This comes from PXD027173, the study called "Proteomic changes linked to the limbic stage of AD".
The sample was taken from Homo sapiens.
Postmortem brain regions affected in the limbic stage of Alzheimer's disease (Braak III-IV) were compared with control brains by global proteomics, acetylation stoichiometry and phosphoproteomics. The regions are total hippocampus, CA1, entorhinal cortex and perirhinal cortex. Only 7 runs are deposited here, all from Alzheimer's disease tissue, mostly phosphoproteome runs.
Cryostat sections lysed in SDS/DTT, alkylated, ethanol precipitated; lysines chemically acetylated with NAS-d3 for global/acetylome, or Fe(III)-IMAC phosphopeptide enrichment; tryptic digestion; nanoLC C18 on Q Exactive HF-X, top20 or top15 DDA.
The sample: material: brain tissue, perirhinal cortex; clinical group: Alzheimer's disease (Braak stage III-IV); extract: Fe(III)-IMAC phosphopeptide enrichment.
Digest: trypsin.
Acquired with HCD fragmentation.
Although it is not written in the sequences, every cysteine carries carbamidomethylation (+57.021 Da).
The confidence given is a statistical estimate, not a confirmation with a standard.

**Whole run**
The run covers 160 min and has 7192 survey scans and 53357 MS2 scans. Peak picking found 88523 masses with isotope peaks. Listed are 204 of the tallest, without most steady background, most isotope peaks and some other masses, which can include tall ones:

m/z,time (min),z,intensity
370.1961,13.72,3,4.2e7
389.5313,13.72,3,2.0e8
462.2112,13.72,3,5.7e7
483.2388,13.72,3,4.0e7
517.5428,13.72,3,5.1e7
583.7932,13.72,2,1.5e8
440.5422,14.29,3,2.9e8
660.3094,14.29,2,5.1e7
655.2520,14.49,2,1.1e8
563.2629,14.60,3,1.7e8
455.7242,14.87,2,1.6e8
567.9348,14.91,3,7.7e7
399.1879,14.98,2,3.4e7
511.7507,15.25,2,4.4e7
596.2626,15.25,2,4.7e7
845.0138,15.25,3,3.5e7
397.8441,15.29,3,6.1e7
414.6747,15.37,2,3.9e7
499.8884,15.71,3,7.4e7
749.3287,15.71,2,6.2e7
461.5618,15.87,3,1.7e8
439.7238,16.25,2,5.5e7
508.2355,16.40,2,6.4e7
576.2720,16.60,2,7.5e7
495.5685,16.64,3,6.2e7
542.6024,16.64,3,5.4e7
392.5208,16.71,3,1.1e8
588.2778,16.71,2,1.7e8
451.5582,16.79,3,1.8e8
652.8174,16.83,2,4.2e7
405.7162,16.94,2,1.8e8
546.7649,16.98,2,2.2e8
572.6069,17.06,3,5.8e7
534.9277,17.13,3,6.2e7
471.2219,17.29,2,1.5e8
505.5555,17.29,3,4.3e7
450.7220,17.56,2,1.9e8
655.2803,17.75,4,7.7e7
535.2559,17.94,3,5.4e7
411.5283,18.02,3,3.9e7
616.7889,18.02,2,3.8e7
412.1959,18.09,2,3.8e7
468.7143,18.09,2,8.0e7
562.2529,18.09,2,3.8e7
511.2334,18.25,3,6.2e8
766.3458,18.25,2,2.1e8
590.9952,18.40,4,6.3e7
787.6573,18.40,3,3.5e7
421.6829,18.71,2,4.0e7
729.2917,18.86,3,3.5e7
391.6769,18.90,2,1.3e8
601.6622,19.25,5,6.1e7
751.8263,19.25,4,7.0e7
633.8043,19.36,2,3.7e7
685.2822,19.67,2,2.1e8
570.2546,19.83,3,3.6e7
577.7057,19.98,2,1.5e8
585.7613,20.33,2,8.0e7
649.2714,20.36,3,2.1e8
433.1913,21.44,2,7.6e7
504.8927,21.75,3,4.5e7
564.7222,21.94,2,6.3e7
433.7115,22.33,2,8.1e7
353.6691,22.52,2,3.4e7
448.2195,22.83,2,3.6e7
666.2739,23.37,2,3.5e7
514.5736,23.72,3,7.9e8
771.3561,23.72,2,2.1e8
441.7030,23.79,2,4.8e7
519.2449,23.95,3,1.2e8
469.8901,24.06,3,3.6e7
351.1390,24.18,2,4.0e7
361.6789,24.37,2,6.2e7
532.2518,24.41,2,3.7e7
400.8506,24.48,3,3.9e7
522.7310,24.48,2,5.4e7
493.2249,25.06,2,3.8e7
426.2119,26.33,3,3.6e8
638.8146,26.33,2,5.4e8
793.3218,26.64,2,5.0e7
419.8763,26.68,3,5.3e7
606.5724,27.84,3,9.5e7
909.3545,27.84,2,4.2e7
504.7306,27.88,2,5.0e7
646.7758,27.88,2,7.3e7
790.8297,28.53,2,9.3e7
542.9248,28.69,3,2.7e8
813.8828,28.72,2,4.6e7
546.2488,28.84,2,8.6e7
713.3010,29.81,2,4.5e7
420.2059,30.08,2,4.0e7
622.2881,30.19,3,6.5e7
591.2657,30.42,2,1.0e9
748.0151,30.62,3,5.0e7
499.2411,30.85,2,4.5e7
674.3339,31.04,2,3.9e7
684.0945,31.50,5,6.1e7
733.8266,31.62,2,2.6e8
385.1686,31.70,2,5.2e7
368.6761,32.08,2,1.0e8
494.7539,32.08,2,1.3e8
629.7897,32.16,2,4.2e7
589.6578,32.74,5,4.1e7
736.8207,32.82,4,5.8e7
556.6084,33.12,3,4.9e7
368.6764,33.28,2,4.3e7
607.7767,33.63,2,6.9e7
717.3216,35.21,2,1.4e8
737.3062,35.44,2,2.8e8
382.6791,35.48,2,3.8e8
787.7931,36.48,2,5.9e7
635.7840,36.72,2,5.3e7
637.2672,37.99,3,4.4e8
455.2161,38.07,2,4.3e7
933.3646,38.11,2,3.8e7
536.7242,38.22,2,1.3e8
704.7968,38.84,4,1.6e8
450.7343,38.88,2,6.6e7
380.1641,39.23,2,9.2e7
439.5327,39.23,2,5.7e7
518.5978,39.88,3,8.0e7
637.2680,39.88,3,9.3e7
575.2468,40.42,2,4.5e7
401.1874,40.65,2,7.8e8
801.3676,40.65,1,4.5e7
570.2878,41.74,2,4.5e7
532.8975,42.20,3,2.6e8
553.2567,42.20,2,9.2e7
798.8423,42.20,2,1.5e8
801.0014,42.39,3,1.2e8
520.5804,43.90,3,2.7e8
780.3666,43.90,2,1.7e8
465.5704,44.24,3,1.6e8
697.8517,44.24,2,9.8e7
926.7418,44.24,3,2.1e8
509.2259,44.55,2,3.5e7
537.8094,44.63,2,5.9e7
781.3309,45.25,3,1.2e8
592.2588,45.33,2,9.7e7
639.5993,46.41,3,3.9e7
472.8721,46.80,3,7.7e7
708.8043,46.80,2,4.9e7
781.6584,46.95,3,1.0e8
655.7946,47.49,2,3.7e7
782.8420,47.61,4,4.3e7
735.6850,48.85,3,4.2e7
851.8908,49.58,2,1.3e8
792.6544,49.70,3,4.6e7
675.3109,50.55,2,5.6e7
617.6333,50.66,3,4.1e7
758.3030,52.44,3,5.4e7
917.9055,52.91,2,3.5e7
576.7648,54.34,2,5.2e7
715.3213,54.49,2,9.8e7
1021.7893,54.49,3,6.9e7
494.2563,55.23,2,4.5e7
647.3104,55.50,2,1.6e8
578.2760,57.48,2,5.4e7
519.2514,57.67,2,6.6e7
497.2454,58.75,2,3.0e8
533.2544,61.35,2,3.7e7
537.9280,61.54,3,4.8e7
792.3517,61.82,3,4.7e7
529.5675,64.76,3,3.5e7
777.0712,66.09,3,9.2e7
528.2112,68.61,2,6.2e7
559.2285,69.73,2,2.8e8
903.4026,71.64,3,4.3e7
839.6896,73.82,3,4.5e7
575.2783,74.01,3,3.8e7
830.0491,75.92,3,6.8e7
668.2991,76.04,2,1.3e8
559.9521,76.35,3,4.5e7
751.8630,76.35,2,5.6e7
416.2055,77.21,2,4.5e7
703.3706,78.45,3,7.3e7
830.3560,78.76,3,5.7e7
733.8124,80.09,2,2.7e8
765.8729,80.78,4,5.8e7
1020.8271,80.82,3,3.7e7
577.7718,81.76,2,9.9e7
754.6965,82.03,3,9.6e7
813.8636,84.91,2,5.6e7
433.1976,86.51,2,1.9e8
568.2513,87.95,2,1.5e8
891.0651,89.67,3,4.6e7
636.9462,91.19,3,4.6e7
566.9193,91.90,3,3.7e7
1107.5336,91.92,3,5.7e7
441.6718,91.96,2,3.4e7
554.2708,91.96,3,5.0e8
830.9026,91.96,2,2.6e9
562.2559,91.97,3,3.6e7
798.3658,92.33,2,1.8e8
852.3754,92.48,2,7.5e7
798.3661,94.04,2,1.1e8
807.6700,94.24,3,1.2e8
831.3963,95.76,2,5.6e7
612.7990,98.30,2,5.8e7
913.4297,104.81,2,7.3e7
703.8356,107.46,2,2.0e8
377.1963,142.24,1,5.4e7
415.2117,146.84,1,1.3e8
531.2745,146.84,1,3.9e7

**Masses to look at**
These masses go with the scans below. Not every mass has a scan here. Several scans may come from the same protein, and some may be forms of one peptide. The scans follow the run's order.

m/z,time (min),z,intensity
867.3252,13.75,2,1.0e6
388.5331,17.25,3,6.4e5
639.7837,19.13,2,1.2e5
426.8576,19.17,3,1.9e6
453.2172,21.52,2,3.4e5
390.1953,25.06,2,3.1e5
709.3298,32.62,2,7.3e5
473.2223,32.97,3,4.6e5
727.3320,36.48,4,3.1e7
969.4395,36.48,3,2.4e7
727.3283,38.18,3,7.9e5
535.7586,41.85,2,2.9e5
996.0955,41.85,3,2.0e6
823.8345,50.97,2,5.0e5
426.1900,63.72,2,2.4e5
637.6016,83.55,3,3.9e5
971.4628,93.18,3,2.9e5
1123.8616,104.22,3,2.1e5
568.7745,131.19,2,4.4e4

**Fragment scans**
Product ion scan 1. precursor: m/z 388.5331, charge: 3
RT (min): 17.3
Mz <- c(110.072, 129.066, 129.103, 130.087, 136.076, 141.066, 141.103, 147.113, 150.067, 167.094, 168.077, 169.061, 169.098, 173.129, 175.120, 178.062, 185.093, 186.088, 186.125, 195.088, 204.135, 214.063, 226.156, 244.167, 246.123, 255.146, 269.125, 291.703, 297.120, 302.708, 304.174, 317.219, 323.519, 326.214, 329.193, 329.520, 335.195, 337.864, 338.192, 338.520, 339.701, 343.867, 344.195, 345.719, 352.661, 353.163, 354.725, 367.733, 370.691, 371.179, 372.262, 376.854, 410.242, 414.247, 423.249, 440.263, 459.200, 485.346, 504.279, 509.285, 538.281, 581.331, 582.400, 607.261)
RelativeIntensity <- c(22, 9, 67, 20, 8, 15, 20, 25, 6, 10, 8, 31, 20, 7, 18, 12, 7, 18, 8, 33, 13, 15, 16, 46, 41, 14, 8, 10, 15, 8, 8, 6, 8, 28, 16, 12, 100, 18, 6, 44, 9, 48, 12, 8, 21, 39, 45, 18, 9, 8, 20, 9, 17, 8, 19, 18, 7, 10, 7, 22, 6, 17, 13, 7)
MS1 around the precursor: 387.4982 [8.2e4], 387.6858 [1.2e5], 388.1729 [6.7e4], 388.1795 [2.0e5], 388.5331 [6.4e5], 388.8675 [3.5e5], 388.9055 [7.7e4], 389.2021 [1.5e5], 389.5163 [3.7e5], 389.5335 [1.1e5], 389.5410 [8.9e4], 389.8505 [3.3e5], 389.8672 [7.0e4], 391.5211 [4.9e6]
Best hit: QGQTS[+79.9663]PIKPK, highly likely
Source protein: Protein TANC2 (TANC2, Q9HCD6)
Interpreted peaks:
y1-H2O: 129.10
y1-NH3: 130.09
y1: 147.11
b2-H2O: 168.08
b2-NH3: 169.06
b2: 186.09
y2-H2O: 226.16
y2: 244.17
y5^2: 291.70
b3-NH3: 297.12
y6-H3PO4^2: 326.21
y3: 372.26
y4: 485.35
y5: 582.40

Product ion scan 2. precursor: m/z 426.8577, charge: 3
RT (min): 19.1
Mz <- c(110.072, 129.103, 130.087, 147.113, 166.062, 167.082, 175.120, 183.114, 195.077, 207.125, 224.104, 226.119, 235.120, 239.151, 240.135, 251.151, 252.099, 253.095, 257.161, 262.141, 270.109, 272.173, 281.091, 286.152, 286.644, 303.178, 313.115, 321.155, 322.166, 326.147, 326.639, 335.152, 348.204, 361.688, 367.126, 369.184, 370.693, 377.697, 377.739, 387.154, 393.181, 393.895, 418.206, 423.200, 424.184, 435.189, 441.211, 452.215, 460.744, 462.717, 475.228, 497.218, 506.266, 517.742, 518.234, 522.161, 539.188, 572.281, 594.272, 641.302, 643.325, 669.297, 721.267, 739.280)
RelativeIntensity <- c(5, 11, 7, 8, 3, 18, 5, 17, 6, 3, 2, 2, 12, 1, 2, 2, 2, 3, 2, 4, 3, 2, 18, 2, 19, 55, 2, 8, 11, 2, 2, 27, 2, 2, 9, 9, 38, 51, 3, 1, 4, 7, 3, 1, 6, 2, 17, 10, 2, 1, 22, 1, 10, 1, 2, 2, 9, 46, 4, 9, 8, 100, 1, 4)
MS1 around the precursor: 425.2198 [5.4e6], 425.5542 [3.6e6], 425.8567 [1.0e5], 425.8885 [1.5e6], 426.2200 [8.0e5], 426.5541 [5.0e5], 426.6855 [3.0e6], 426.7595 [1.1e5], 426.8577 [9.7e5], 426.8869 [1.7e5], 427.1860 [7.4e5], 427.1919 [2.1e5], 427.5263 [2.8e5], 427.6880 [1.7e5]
Best hit: KQS[+79.9663]DPHLMDK, almost certain
Source protein: Electroneutral sodium bicarbonate exchanger 1 (SLC4A8, Q2Y0W8)
Interpreted peaks:
immonium H: 110.07
y1-H2O: 129.10
y1-NH3: 130.09
y1: 147.11
b2-H2O: 239.15
b2-NH3: 240.14
b2: 257.16
y2: 262.14
y5^2: 322.17
internal-PHL: 348.20
y6-H2O^2: 361.69
y6^2: 370.69
b6^2: 387.15
y3: 393.18
b4-H3PO4: 441.21
y8-H3PO4^2: 462.72
internal-HLMD: 497.22
y4: 506.27
b9-H3PO4^2: 517.74
b4-NH3: 522.16
b4: 539.19
internal-PHLMD: 594.27
y5: 643.33

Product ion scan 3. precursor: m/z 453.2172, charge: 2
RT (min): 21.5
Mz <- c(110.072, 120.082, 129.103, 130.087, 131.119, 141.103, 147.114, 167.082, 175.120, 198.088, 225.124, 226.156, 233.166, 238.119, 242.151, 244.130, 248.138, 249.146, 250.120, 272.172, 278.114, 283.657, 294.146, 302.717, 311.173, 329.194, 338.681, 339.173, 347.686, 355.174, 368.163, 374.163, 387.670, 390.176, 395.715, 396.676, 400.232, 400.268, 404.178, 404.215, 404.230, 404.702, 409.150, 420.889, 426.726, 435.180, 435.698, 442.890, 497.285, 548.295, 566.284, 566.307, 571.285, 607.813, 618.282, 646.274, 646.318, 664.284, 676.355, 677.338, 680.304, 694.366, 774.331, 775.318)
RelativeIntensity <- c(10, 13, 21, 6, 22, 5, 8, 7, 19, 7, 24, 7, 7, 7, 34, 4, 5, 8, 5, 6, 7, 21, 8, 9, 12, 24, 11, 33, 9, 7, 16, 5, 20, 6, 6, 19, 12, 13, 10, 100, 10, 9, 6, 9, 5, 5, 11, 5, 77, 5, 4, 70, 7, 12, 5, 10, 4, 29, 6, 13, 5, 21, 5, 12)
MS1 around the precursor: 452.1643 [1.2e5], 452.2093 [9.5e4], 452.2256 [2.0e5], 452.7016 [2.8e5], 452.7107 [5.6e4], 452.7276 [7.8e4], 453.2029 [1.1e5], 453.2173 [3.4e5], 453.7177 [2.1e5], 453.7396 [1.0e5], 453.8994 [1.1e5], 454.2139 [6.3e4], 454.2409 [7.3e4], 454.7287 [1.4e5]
Best hit: IQS[+79.9663]PAGPR, almost certain
Source protein: Catenin alpha-3 (CTNNA3, Q9UI47)
Interpreted peaks:
y1: 175.12
b2-NH3: 225.12
b2: 242.15
y5^2: 249.15
y2: 272.17
y6-H3PO4^2: 283.66
b3-H3PO4: 311.17
y3: 329.19
y7-H3PO4^2: 347.69
y7-H2O^2: 387.67
y7^2: 396.68
y4: 400.23
p-H3PO4^2: 404.23
b3: 409.15
y5: 497.29
y6-H3PO4: 566.31
y6-H2O: 646.27
y6: 664.28
y7-H3PO4: 694.37
y7-H2O: 774.33
y7-NH3: 775.32

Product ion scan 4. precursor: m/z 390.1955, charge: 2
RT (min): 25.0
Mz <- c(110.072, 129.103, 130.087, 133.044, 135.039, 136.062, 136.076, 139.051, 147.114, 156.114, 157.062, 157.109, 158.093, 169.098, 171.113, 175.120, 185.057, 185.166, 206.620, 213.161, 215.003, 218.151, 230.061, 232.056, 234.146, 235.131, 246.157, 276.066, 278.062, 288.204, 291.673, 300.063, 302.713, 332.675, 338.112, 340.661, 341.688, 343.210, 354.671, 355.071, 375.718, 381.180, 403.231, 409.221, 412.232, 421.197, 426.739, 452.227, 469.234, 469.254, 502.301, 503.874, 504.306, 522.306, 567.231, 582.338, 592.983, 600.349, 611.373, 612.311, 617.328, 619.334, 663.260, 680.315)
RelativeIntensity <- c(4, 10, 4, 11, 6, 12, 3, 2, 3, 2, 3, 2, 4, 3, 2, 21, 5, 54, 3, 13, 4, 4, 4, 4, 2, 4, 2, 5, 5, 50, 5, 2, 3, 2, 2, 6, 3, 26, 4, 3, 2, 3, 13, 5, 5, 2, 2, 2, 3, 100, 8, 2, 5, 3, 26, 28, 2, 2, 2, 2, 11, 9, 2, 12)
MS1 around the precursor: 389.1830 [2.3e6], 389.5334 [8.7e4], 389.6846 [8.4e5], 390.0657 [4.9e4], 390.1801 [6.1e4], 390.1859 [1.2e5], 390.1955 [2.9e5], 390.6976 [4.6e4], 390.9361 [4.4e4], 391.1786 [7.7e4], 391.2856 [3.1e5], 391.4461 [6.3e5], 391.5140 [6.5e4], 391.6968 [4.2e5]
Best hit: VLGS[+79.9663]PAR, almost certain
Source protein: Non-homologous end joining factor IFFO1 (IFFO1, Q0D2I5)
Interpreted peaks:
y1-H2O: 157.11
y1-NH3: 158.09
internal-PA: 169.10
internal-LG: 171.11
y1: 175.12
a2: 185.17
y4-H3PO4^2: 206.62
b2: 213.16
y5-H3PO4^2: 235.13
y2: 246.16
y6-H3PO4^2: 291.67
internal-LGS[+79.9663]: 338.11
y6^2: 340.66
y3: 343.21
y4-H3PO4: 412.23
y5-H3PO4: 469.25
y5: 567.23
y6-H3PO4: 582.34
y6: 680.32

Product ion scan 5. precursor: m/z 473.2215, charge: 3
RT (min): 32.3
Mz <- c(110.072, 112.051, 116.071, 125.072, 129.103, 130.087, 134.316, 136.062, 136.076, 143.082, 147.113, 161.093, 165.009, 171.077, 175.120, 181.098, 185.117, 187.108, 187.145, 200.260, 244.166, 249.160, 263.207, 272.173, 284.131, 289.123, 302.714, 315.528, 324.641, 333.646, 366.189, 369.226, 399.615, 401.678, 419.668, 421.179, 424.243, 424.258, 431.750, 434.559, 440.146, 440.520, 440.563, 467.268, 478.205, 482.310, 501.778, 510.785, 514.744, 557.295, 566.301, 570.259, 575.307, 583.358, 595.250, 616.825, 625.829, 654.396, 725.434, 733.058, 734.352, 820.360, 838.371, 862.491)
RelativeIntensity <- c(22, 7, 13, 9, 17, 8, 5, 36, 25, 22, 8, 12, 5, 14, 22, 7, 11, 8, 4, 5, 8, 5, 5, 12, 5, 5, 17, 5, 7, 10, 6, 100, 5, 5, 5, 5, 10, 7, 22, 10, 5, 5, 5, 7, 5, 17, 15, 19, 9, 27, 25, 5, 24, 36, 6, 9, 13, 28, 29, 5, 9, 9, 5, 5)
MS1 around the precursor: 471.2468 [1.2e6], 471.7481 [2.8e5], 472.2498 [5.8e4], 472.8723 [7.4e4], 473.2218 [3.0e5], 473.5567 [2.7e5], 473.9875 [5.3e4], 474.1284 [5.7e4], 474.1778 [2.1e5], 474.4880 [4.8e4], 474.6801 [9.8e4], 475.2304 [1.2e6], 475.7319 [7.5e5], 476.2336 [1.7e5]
Best hit: S[+79.9663]TESAHAATLPPR, more likely than not; or ST[+79.9663]ESAHAATLPPR, less likely; or STES[+79.9663]AHAATLPPR, less likely
Source protein: Spectrin beta chain, non-erythrocytic 2 (SPTBN2, O15020)
Interpreted peaks (top candidate):
immonium H: 110.07
internal-AA: 143.08
b2-H3PO4: 171.08
y1: 175.12
y3^2: 185.12
y2: 272.17
b7-H3PO4^2: 333.65
y3: 369.23
y8^2: 431.75
p-H3PO4^3: 440.56
y9^2: 467.27
y4: 482.31
y10-H2O^2: 501.78
y10^2: 510.79
y11-H2O^2: 566.30
y11^2: 575.31
y5: 583.36
b6-H3PO4: 595.25
y12-H2O^2: 616.83
y12^2: 625.83
y6: 654.40
y7: 725.43
b9-H3PO4: 838.37
y8: 862.49

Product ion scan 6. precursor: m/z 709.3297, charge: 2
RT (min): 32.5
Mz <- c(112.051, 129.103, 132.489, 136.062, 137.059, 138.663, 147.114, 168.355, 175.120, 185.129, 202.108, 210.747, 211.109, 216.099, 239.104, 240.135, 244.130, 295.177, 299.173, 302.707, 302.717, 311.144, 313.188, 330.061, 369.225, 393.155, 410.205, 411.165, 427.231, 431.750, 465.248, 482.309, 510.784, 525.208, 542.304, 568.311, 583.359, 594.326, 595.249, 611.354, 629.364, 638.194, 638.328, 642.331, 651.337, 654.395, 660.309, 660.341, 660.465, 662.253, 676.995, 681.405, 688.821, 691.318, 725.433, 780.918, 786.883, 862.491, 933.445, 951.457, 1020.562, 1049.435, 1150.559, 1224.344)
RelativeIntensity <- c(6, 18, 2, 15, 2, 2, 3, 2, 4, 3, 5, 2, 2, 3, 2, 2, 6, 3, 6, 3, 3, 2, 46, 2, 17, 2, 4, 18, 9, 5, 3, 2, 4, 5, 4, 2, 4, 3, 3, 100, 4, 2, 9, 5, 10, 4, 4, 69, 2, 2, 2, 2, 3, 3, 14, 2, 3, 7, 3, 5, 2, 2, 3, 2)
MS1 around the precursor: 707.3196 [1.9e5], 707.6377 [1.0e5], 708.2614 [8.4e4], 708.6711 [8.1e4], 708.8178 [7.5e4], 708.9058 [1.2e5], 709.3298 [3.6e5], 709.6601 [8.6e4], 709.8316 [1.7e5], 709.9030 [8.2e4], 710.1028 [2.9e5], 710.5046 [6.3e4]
Best hit: S[+79.9663]TESAHAATLPPR, highly likely; or ST[+79.9663]ESAHAATLPPR, less likely
Source protein: Spectrin beta chain, non-erythrocytic 2 (SPTBN2, O15020)
Interpreted peaks (top candidate):
y1: 175.12
internal-AAT: 244.13
y3: 369.23
y8^2: 431.75
y4: 482.31
y10^2: 510.78
y5: 583.36
b6-H3PO4: 595.25
y6: 654.40
p-H3PO4^2: 660.34
y7: 725.43
y8: 862.49
b10-H3PO4: 951.46
y10: 1020.56
b10: 1049.44

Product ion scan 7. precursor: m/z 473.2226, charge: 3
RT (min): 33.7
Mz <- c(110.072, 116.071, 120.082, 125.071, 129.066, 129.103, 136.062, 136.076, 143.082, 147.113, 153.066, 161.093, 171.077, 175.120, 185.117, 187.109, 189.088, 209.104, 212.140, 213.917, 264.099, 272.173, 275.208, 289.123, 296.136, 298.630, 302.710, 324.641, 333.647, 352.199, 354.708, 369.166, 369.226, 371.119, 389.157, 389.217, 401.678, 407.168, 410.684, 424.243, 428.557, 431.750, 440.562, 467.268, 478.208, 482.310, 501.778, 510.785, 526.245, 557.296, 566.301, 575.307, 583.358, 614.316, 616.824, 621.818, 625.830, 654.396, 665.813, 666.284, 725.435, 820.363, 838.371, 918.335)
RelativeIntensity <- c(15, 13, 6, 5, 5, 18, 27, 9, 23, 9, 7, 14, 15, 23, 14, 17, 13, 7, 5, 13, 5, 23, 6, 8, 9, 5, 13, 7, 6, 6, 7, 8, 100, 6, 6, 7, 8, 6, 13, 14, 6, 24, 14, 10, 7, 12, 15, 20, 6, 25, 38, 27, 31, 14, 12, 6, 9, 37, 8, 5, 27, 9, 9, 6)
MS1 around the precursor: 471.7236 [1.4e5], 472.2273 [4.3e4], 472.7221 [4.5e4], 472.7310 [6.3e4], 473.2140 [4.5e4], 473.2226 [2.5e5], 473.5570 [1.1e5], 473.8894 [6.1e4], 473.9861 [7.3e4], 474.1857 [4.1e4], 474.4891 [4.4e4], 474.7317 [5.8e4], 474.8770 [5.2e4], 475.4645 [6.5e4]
The same neutral mass as scan 6, at another charge. A modification may sit on another residue here, which would move the fragments between the two sites. Shared peaks include scan 6's y1, y3, y4, y5, y6, y7 and y8^2.
Best hit: STES[+79.9663]AHAATLPPR, highly likely; or S[+79.9663]TESAHAATLPPR, less likely
Source protein: Spectrin beta chain, non-erythrocytic 2 (SPTBN2, O15020)
Interpreted peaks (top candidate):
immonium H: 110.07
internal-AA: 143.08
a2: 161.09
b2-H2O: 171.08
y1: 175.12
y3^2: 185.12
b2: 189.09
internal-AH: 209.10
y2: 272.17
b7-H3PO4^2: 333.65
y3-NH3: 352.20
y7-NH3^2: 354.71
b8-H3PO4^2: 369.17
y3: 369.23
y8^2: 431.75
p-H3PO4^3: 440.56
y9^2: 467.27
y4: 482.31
y10-H3PO4^2: 501.78
y11-H3PO4^2: 566.30
y5: 583.36
y12-H3PO4^2: 616.82
y6: 654.40
y12^2: 665.81
b7-H3PO4: 666.28
y7: 725.44
b9-H3PO4: 838.37
b9-H2O: 918.34

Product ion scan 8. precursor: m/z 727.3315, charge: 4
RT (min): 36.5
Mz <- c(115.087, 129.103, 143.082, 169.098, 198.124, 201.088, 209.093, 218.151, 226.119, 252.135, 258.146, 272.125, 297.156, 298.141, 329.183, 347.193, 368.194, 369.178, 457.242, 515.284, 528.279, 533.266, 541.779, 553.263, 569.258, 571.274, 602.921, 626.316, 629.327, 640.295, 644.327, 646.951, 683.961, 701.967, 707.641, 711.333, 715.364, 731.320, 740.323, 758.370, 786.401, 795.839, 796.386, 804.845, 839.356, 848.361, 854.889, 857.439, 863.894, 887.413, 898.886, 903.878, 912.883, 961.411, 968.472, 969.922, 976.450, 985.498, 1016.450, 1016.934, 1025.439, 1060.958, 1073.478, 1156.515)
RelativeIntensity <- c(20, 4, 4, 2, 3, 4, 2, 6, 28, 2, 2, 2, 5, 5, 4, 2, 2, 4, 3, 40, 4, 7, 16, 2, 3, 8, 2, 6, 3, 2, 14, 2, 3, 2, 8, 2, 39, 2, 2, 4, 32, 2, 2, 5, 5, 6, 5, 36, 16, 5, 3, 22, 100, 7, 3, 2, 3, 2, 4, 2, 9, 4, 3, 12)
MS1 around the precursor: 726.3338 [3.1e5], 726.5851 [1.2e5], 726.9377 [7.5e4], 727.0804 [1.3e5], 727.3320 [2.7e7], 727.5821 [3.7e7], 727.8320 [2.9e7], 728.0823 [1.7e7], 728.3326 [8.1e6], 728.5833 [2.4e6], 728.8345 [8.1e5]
Best hit: KAEGAATEEEGT[+79.9663]PKESEPQAAAEPAEAK, almost certain
Source protein: Brain acid soluble protein 1 (BASP1, P80723)
Interpreted peaks:
internal-AA-CO: 115.09
y1-H2O: 129.10
internal-AA: 143.08
internal-PA: 169.10
internal-PQ-CO: 198.12
internal-AE: 201.09
y2: 218.15
internal-PQ: 226.12
y5^2: 258.15
internal-AAE: 272.13
internal-PQA: 297.16
internal-AEP: 298.14
b3: 329.18
y3: 347.19
b4-H2O: 368.19
b4-NH3: 369.18
b5: 457.24
y5: 515.28
b6: 528.28
y11-NH3^2: 533.27
y11^2: 541.78
internal-PKESE: 571.27
y6-H2O: 626.32
b7: 629.33
y6: 644.33
b19^3: 683.96
b20^3: 707.64
y7: 715.36
b21^3: 731.32
b14^2: 740.32
b8: 758.37
y8: 786.40
b15-H2O^2: 795.84
b15^2: 804.85
b16-H2O^2: 839.36
b16^2: 848.36
y9: 857.44
b17-H3PO4^2: 863.89
b9: 887.41
b17-H2O^2: 903.88
b17^2: 912.88
b18^2: 961.41
y10-NH3: 968.47
b19-H3PO4^2: 976.45
y10: 985.50
b10: 1016.45
b19-NH3^2: 1016.93
b19^2: 1025.44
b20^2: 1060.96
b11: 1073.48
b12-H3PO4: 1156.52

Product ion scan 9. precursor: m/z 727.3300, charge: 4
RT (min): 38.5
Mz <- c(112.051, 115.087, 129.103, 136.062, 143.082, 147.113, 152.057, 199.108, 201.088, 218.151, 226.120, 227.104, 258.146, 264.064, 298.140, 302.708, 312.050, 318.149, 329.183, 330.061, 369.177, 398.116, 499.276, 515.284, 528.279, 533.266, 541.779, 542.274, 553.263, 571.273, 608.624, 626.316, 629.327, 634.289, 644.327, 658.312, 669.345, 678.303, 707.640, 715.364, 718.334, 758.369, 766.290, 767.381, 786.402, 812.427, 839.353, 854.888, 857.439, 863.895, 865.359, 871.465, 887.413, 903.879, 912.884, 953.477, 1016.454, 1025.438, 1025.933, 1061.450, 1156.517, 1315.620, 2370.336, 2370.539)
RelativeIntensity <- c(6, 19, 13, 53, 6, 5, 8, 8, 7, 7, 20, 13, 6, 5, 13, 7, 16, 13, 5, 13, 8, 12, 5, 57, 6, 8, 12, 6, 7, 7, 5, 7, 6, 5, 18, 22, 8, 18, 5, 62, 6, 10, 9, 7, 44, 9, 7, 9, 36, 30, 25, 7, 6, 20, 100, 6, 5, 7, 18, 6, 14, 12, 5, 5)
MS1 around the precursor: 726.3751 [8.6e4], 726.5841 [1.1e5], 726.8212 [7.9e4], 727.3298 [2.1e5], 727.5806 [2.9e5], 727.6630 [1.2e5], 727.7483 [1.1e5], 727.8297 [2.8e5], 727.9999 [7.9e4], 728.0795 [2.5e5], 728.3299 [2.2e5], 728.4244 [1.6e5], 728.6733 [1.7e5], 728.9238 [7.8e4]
The same precursor as scan 8, but 2 min later. Recurring here: that scan's y2, y5, y5^2, y6, y7, y8, y9 and y11^2.
Best hit: KAEGAATEEEGT[+79.9663]PKESEPQAAAEPAEAK, highly likely; or KAEGAATEEEGTPKES[+79.9663]EPQAAAEPAEAK, less likely
Source protein: Brain acid soluble protein 1 (BASP1, P80723)
Interpreted peaks (top candidate):
internal-AA-CO: 115.09
y1-H2O: 129.10
internal-AA: 143.08
y1: 147.11
internal-EP-CO: 199.11
internal-AE: 201.09
y2: 218.15
internal-PQ: 226.12
internal-EP: 227.10
y5^2: 258.15
internal-AEP: 298.14
b3: 329.18
b4-NH3: 369.18
y5: 515.28
b6: 528.28
y11-NH3^2: 533.27
y11^2: 541.78
internal-PKESE: 571.27
y6-H2O: 626.32
b7: 629.33
y6: 644.33
b20^3: 707.64
y7: 715.36
b8: 758.37
y8: 786.40
b16-H2O^2: 839.35
y9: 857.44
b17-H3PO4^2: 863.90
b9: 887.41
b17-H2O^2: 903.88
b17^2: 912.88
b10: 1016.45
b19^2: 1025.44
b12-H3PO4: 1156.52

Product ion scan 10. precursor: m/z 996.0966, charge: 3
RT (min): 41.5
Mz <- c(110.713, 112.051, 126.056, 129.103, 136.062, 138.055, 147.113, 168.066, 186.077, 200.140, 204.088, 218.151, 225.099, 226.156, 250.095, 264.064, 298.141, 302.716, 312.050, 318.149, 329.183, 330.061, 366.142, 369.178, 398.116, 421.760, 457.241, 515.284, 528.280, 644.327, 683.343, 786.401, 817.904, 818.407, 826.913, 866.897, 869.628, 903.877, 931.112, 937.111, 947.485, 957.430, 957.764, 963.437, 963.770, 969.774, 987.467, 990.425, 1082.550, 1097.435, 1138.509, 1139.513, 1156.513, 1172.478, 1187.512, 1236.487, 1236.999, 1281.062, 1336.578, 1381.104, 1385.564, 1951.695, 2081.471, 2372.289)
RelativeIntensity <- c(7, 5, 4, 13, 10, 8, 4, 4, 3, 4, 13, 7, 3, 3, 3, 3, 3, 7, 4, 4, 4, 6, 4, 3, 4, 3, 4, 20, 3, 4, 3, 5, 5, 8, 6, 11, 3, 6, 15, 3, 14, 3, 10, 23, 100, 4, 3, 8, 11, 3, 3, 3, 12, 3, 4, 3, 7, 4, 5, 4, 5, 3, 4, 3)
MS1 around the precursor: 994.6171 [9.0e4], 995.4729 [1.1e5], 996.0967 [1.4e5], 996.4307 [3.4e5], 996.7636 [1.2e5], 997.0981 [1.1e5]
Against scan 8, this peptide measures about 79.97 Da heavier. Shared peaks include that scan's b3, b5, b6, y2, y5, y6 and y8.
Best hit: KAEGAATEEEGT[+79.9663]PKES[+79.9663]EPQAAAEPAEAK, about even; or KAEGAAT[+79.9663]EEEGTPKES[+79.9663]EPQAAAEPAEAK, less likely
Source protein: Brain acid soluble protein 1 (BASP1, P80723)
Interpreted peaks (top candidate):
y1-H2O: 129.10
y1: 147.11
b2: 200.14
y2: 218.15
internal-AEP: 298.14
b3: 329.18
b4-NH3: 369.18
b5: 457.24
y5: 515.28
b6: 528.28
y6: 644.33
y8: 786.40
y16-H3PO4^2: 817.90
y16-H3PO4^2 isotope: 818.41
y16^2: 866.90
b17-H3PO4^2: 903.88
p-H3PO4^3: 963.44
p-NH3^3: 990.43
y11: 1082.55
b12-H3PO4: 1156.51
b23-H3PO4^2: 1187.51
y26-NH3^2: 1385.56

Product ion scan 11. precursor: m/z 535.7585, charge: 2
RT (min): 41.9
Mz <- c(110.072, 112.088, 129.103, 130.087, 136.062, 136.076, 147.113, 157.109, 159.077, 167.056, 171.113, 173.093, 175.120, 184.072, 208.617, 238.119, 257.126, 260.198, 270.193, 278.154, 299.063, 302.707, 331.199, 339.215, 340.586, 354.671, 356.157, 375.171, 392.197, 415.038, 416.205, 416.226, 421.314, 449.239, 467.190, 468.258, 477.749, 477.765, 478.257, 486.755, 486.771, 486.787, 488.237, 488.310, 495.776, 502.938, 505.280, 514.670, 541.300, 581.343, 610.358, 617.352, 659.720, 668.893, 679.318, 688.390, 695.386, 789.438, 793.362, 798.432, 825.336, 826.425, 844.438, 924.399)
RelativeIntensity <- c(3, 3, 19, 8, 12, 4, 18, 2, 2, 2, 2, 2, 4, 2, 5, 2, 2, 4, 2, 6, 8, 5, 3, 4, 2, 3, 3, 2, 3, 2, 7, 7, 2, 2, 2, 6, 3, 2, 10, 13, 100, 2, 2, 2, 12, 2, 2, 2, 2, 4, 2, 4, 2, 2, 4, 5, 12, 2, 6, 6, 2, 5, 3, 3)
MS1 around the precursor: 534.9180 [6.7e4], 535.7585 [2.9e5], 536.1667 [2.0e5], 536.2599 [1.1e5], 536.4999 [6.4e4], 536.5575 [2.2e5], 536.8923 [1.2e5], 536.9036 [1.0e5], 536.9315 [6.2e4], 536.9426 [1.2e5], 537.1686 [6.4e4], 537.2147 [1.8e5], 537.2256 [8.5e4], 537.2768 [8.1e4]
Best hit: RIS[+79.9663]ELNMK, almost certain
Source protein: Voltage-dependent L-type calcium channel subunit alpha-1D (CACNA1D, Q01668)
Interpreted peaks:
immonium R-NH3: 112.09
y1-H2O: 129.10
y1-NH3: 130.09
y1: 147.11
b2: 270.19
y2: 278.15
b3-H3PO4: 339.22
y3-NH3: 375.17
y3: 392.20
b4-H3PO4: 468.26
p-H3PO4^2: 486.77
y4: 505.28
b5-H3PO4: 581.34
b5: 679.32
b6-H3PO4: 695.39
b6: 793.36
b7-H3PO4: 826.43
b7: 924.40

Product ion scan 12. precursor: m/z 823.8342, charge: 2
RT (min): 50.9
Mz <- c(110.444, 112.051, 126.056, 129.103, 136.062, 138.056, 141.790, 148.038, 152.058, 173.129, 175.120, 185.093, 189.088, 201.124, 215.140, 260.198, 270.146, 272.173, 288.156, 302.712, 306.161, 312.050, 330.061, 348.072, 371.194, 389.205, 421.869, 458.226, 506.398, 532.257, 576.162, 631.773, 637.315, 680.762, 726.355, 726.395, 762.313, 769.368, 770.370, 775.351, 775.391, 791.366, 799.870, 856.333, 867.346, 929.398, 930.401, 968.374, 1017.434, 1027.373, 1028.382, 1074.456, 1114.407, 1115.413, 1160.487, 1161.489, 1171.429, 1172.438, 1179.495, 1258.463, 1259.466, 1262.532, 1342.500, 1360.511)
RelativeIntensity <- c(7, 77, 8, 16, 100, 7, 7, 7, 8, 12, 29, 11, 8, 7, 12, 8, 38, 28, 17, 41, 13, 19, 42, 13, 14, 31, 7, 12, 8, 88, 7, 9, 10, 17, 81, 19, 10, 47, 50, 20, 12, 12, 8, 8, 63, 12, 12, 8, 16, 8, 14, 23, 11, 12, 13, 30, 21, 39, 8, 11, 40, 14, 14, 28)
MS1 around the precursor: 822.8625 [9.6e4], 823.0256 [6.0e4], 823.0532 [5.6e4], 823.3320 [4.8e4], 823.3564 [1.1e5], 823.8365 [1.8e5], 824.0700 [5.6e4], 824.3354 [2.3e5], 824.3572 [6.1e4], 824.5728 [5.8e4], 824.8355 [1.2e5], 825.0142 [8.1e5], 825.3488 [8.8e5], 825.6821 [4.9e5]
Best hit: SSITSGSCPGT[+79.9663]PEMR, almost certain
Source protein: Protein TANC2 (TANC2, Q9HCD6)
Interpreted peaks:
y1: 175.12
b3-H2O: 270.15
b3: 288.16
y2: 306.16
b4-H2O: 371.19
b4: 389.21
b5-H2O: 458.23
y4: 532.26
b8-H2O: 762.31
y7-H3PO4: 769.37
y7: 867.35
y8-H3PO4: 929.40
y8-H3PO4 isotope: 930.40
b11-H3PO4: 1017.43
y8: 1027.37
y9: 1114.41
b11: 1115.41
y11-H3PO4: 1160.49
y10: 1171.43
y11: 1258.46

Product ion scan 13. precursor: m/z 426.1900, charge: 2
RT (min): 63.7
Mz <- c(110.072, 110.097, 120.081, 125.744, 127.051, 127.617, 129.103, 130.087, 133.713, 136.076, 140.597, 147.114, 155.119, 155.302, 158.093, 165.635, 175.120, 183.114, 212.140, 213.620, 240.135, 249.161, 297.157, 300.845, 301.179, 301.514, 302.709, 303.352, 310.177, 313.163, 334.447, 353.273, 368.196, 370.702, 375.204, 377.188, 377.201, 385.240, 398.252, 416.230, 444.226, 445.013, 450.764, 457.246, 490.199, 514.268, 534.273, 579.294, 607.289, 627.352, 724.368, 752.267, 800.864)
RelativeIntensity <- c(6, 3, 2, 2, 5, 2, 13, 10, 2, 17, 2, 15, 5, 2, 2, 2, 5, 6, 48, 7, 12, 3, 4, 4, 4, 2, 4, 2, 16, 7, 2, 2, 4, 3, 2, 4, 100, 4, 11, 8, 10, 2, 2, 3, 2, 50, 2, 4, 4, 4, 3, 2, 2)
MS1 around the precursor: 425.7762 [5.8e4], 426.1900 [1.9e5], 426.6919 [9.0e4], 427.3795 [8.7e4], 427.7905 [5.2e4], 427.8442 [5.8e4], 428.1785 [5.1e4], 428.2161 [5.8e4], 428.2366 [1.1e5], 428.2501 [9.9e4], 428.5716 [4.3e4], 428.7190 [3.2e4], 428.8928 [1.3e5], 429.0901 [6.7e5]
Best hit: GS[+79.9663]LGFYK, almost certain
Source protein: Spectrin beta chain, non-erythrocytic 2 (SPTBN2, O15020)
Interpreted peaks:
immonium F: 120.08
b2-H3PO4: 127.05
y1-H2O: 129.10
y1-NH3: 130.09
immonium Y: 136.08
y1: 147.11
b3-H3PO4: 240.14
b4-H3PO4: 297.16
y2: 310.18
p-H3PO4^2: 377.20
b5-H3PO4: 444.23
y3: 457.25
y4: 514.27
b6-H3PO4: 607.29
y5: 627.35

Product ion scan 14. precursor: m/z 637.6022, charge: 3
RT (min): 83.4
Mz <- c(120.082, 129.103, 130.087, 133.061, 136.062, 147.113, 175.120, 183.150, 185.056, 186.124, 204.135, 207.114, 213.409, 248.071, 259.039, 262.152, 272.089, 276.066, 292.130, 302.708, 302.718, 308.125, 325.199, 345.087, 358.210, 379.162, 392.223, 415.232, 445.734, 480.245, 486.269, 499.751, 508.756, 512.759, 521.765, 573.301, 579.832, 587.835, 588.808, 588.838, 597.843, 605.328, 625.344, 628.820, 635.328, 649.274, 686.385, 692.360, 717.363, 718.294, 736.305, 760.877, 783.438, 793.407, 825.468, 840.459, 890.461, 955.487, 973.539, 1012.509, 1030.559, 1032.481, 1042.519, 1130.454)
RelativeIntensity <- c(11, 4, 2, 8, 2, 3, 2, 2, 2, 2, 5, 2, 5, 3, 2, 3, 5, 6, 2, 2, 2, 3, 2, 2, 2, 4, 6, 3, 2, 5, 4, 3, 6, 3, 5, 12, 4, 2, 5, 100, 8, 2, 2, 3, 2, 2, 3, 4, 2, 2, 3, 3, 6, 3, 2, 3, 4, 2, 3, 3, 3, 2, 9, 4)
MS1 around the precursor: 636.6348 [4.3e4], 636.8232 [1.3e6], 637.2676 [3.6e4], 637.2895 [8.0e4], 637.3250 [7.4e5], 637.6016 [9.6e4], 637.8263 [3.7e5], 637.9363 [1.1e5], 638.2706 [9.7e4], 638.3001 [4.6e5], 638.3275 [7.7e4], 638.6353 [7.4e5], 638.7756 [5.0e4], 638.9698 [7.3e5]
Best hit: DCSYGAVTS[+79.9663]PTSTLESR, highly likely
Source protein: Protein TANC2 (TANC2, Q9HCD6)
Interpreted peaks:
y1: 175.12
a2: 248.07
y2: 262.15
b2: 276.07
b3-H2O: 345.09
y8^2: 445.73
y9-H3PO4^2: 480.25
y4-H2O: 486.27
y5: 605.33
y6: 692.36
y7: 793.41
y8: 890.46

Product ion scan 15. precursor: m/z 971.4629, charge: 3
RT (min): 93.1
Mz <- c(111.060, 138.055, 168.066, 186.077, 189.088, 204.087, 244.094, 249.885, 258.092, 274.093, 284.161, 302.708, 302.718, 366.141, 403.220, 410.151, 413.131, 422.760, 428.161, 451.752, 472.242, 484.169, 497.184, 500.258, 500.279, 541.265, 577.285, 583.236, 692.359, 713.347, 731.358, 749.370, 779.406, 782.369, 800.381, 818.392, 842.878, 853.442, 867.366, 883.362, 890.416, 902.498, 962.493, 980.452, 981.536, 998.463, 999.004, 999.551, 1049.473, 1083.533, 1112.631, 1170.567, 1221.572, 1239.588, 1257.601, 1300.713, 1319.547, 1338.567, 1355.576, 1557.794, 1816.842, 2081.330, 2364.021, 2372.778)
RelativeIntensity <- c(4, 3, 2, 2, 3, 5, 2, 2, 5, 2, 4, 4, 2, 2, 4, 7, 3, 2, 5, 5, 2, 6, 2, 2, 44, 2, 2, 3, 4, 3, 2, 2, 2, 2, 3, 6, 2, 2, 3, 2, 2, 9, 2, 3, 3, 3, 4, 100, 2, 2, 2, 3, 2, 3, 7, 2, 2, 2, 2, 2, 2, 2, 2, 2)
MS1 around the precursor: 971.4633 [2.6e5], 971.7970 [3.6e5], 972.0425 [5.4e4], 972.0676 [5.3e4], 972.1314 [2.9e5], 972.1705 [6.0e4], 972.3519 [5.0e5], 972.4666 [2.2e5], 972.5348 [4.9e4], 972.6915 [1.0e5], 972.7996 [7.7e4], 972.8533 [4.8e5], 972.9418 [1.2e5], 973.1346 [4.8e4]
Best hit: STLTSSTAS[+79.9663]PPASSPCSTLPPISTNATAK, highly likely
Source protein: Protein TANC2 (TANC2, Q9HCD6)
Interpreted peaks:
b2: 189.09
internal-PC: 258.09
b3-H2O: 284.16
b4: 403.22
y9^2: 451.75
b5-H2O: 472.24
y10^2: 500.28
b6: 577.29
y7: 692.36
b8-H2O: 731.36
b8: 749.37
y15^2: 779.41
b9-H3PO4: 818.39
y9: 902.50
y10-H2O: 981.54
y20^2: 999.00
y10: 999.55
b12-H3PO4: 1083.53
y11: 1112.63
b13-H3PO4: 1170.57
b14-H3PO4: 1257.60
y13: 1300.71
b14: 1355.58
y15: 1557.79

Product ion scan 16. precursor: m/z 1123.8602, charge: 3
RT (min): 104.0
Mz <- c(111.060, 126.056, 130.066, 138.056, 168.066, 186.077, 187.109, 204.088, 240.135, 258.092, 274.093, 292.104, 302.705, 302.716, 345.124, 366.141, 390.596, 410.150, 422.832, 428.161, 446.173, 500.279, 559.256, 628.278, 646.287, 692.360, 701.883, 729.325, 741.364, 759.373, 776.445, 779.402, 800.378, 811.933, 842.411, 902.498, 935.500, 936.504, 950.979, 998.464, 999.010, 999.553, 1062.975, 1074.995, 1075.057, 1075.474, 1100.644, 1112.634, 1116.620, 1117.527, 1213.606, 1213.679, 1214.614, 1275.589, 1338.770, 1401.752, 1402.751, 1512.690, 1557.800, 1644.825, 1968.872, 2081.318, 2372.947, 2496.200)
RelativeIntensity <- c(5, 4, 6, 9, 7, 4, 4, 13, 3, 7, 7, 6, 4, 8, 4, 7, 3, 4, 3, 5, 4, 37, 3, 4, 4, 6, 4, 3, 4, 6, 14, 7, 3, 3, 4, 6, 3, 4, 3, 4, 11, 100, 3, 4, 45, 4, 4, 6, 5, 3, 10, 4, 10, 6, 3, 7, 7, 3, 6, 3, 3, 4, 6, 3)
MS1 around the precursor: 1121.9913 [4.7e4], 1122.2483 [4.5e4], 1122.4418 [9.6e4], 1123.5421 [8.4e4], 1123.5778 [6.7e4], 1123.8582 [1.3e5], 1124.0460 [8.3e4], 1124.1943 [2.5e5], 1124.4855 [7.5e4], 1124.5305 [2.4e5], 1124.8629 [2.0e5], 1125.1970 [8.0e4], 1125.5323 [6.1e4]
Compared with scan 15, this peptide measures about 457.19 Da heavier. Recurring here: scan 15's y7, y9, y10, y10^2, y11, y15, y15^2 and y20^2. Shifted by that mass: that scan's b2 to 646.29 (b6 here).
Best hit: ISPCSTLTSSTAS[+79.9663]PPASSPCSTLPPISTNATAK, about even; or ISPCSTLTSS[+79.9663]TASPPASSPCSTLPPISTNATAK, less likely; or ISPCSTLTS[+79.9663]STASPPASSPCSTLPPISTNATAK, less likely
Source protein: Protein TANC2 (TANC2, Q9HCD6), if the peptide is right
Interpreted peaks (top candidate):
y4-NH3^2: 187.11
internal-PC: 258.09
internal-SPC: 345.12
internal-PCST: 446.17
y10^2: 500.28
internal-PCSTL: 559.26
b6-H2O: 628.28
b6: 646.29
y7: 692.36
b7-H2O: 741.36
b7: 759.37
y15^2: 779.40
b8-H2O: 842.41
y9: 902.50
y20^2: 999.01
y10: 999.55
y11: 1112.63
b11-H2O: 1117.53
y12: 1213.68
b13-H3PO4: 1275.59
y15: 1557.80
y16: 1644.83

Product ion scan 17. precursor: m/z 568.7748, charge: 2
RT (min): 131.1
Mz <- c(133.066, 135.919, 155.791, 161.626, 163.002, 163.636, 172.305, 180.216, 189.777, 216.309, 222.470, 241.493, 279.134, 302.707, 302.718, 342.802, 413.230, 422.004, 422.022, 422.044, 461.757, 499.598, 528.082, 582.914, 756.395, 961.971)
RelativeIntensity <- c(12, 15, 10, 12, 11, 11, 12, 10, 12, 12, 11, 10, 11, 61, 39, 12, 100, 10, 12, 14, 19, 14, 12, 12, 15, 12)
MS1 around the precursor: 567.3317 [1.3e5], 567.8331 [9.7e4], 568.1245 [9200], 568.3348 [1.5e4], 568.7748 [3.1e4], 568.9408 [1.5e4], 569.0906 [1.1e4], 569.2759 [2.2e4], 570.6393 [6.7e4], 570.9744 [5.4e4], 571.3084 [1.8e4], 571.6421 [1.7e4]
Best hit: LIHLAET[+79.9663]YP, about even
Source protein: Electroneutral sodium bicarbonate exchanger 1 (SLC4A8, Q2Y0W8), if the peptide is right
Interpreted peaks:
y2: 279.13

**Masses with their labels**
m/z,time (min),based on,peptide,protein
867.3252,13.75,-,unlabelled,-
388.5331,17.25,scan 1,QGQTS[+79.9663]PIKPK,TANC2
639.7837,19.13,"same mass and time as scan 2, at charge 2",KQS[+79.9663]DPHLMDK,SLC4A8
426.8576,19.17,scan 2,KQS[+79.9663]DPHLMDK,SLC4A8
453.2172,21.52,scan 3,IQS[+79.9663]PAGPR,CTNNA3
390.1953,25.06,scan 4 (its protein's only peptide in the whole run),VLGS[+79.9663]PAR,IFFO1 (rests on one peptide)
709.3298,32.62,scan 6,S[+79.9663]TESAHAATLPPR (site uncertain),SPTBN2
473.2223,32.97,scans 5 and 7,STES[+79.9663]AHAATLPPR (site uncertain),SPTBN2
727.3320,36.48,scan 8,KAEGAATEEEGT[+79.9663]PKESEPQAAAEPAEAK,BASP1
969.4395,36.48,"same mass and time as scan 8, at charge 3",KAEGAATEEEGT[+79.9663]PKESEPQAAAEPAEAK,BASP1
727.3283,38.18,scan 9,KAEGAATEEEGT[+79.9663]PKESEPQAAAEPAEAK (site uncertain),BASP1
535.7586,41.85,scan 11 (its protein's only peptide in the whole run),RIS[+79.9663]ELNMK,CACNA1D (rests on one peptide)
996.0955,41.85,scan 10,KAEGAATEEEGT[+79.9663]PKES[+79.9663]EPQAAAEPAEAK (site uncertain),BASP1
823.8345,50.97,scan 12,SSITSGSCPGT[+79.9663]PEMR,TANC2
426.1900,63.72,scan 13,GS[+79.9663]LGFYK,SPTBN2
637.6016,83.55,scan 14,DCSYGAVTS[+79.9663]PTSTLESR,TANC2
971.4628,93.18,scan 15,STLTSSTAS[+79.9663]PPASSPCSTLPPISTNATAK,TANC2
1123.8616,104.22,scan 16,ISPCSTLTSSTAS[+79.9663]PPASSPCSTLPPISTNATAK (uncertain),"TANC2, if the peptide is right"
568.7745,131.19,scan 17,LIHLAET[+79.9663]YP (only a guess),"SLC4A8, if the peptide is right"

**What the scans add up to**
- Scans 1, 12, 14 and 15: 4 peptides of Protein TANC2 (TANC2, Q9HCD6). These scans cover residues 132-177, 424-438 and 1973-1982 of its 1990 residues. Scan 16 may belong here too.
- Scans 5, 6, 7 and 13: 2 peptides of Spectrin beta chain, non-erythrocytic 2 (SPTBN2, O15020). These scans cover residues 2199-2211 and 2253-2259 of its 2390 residues.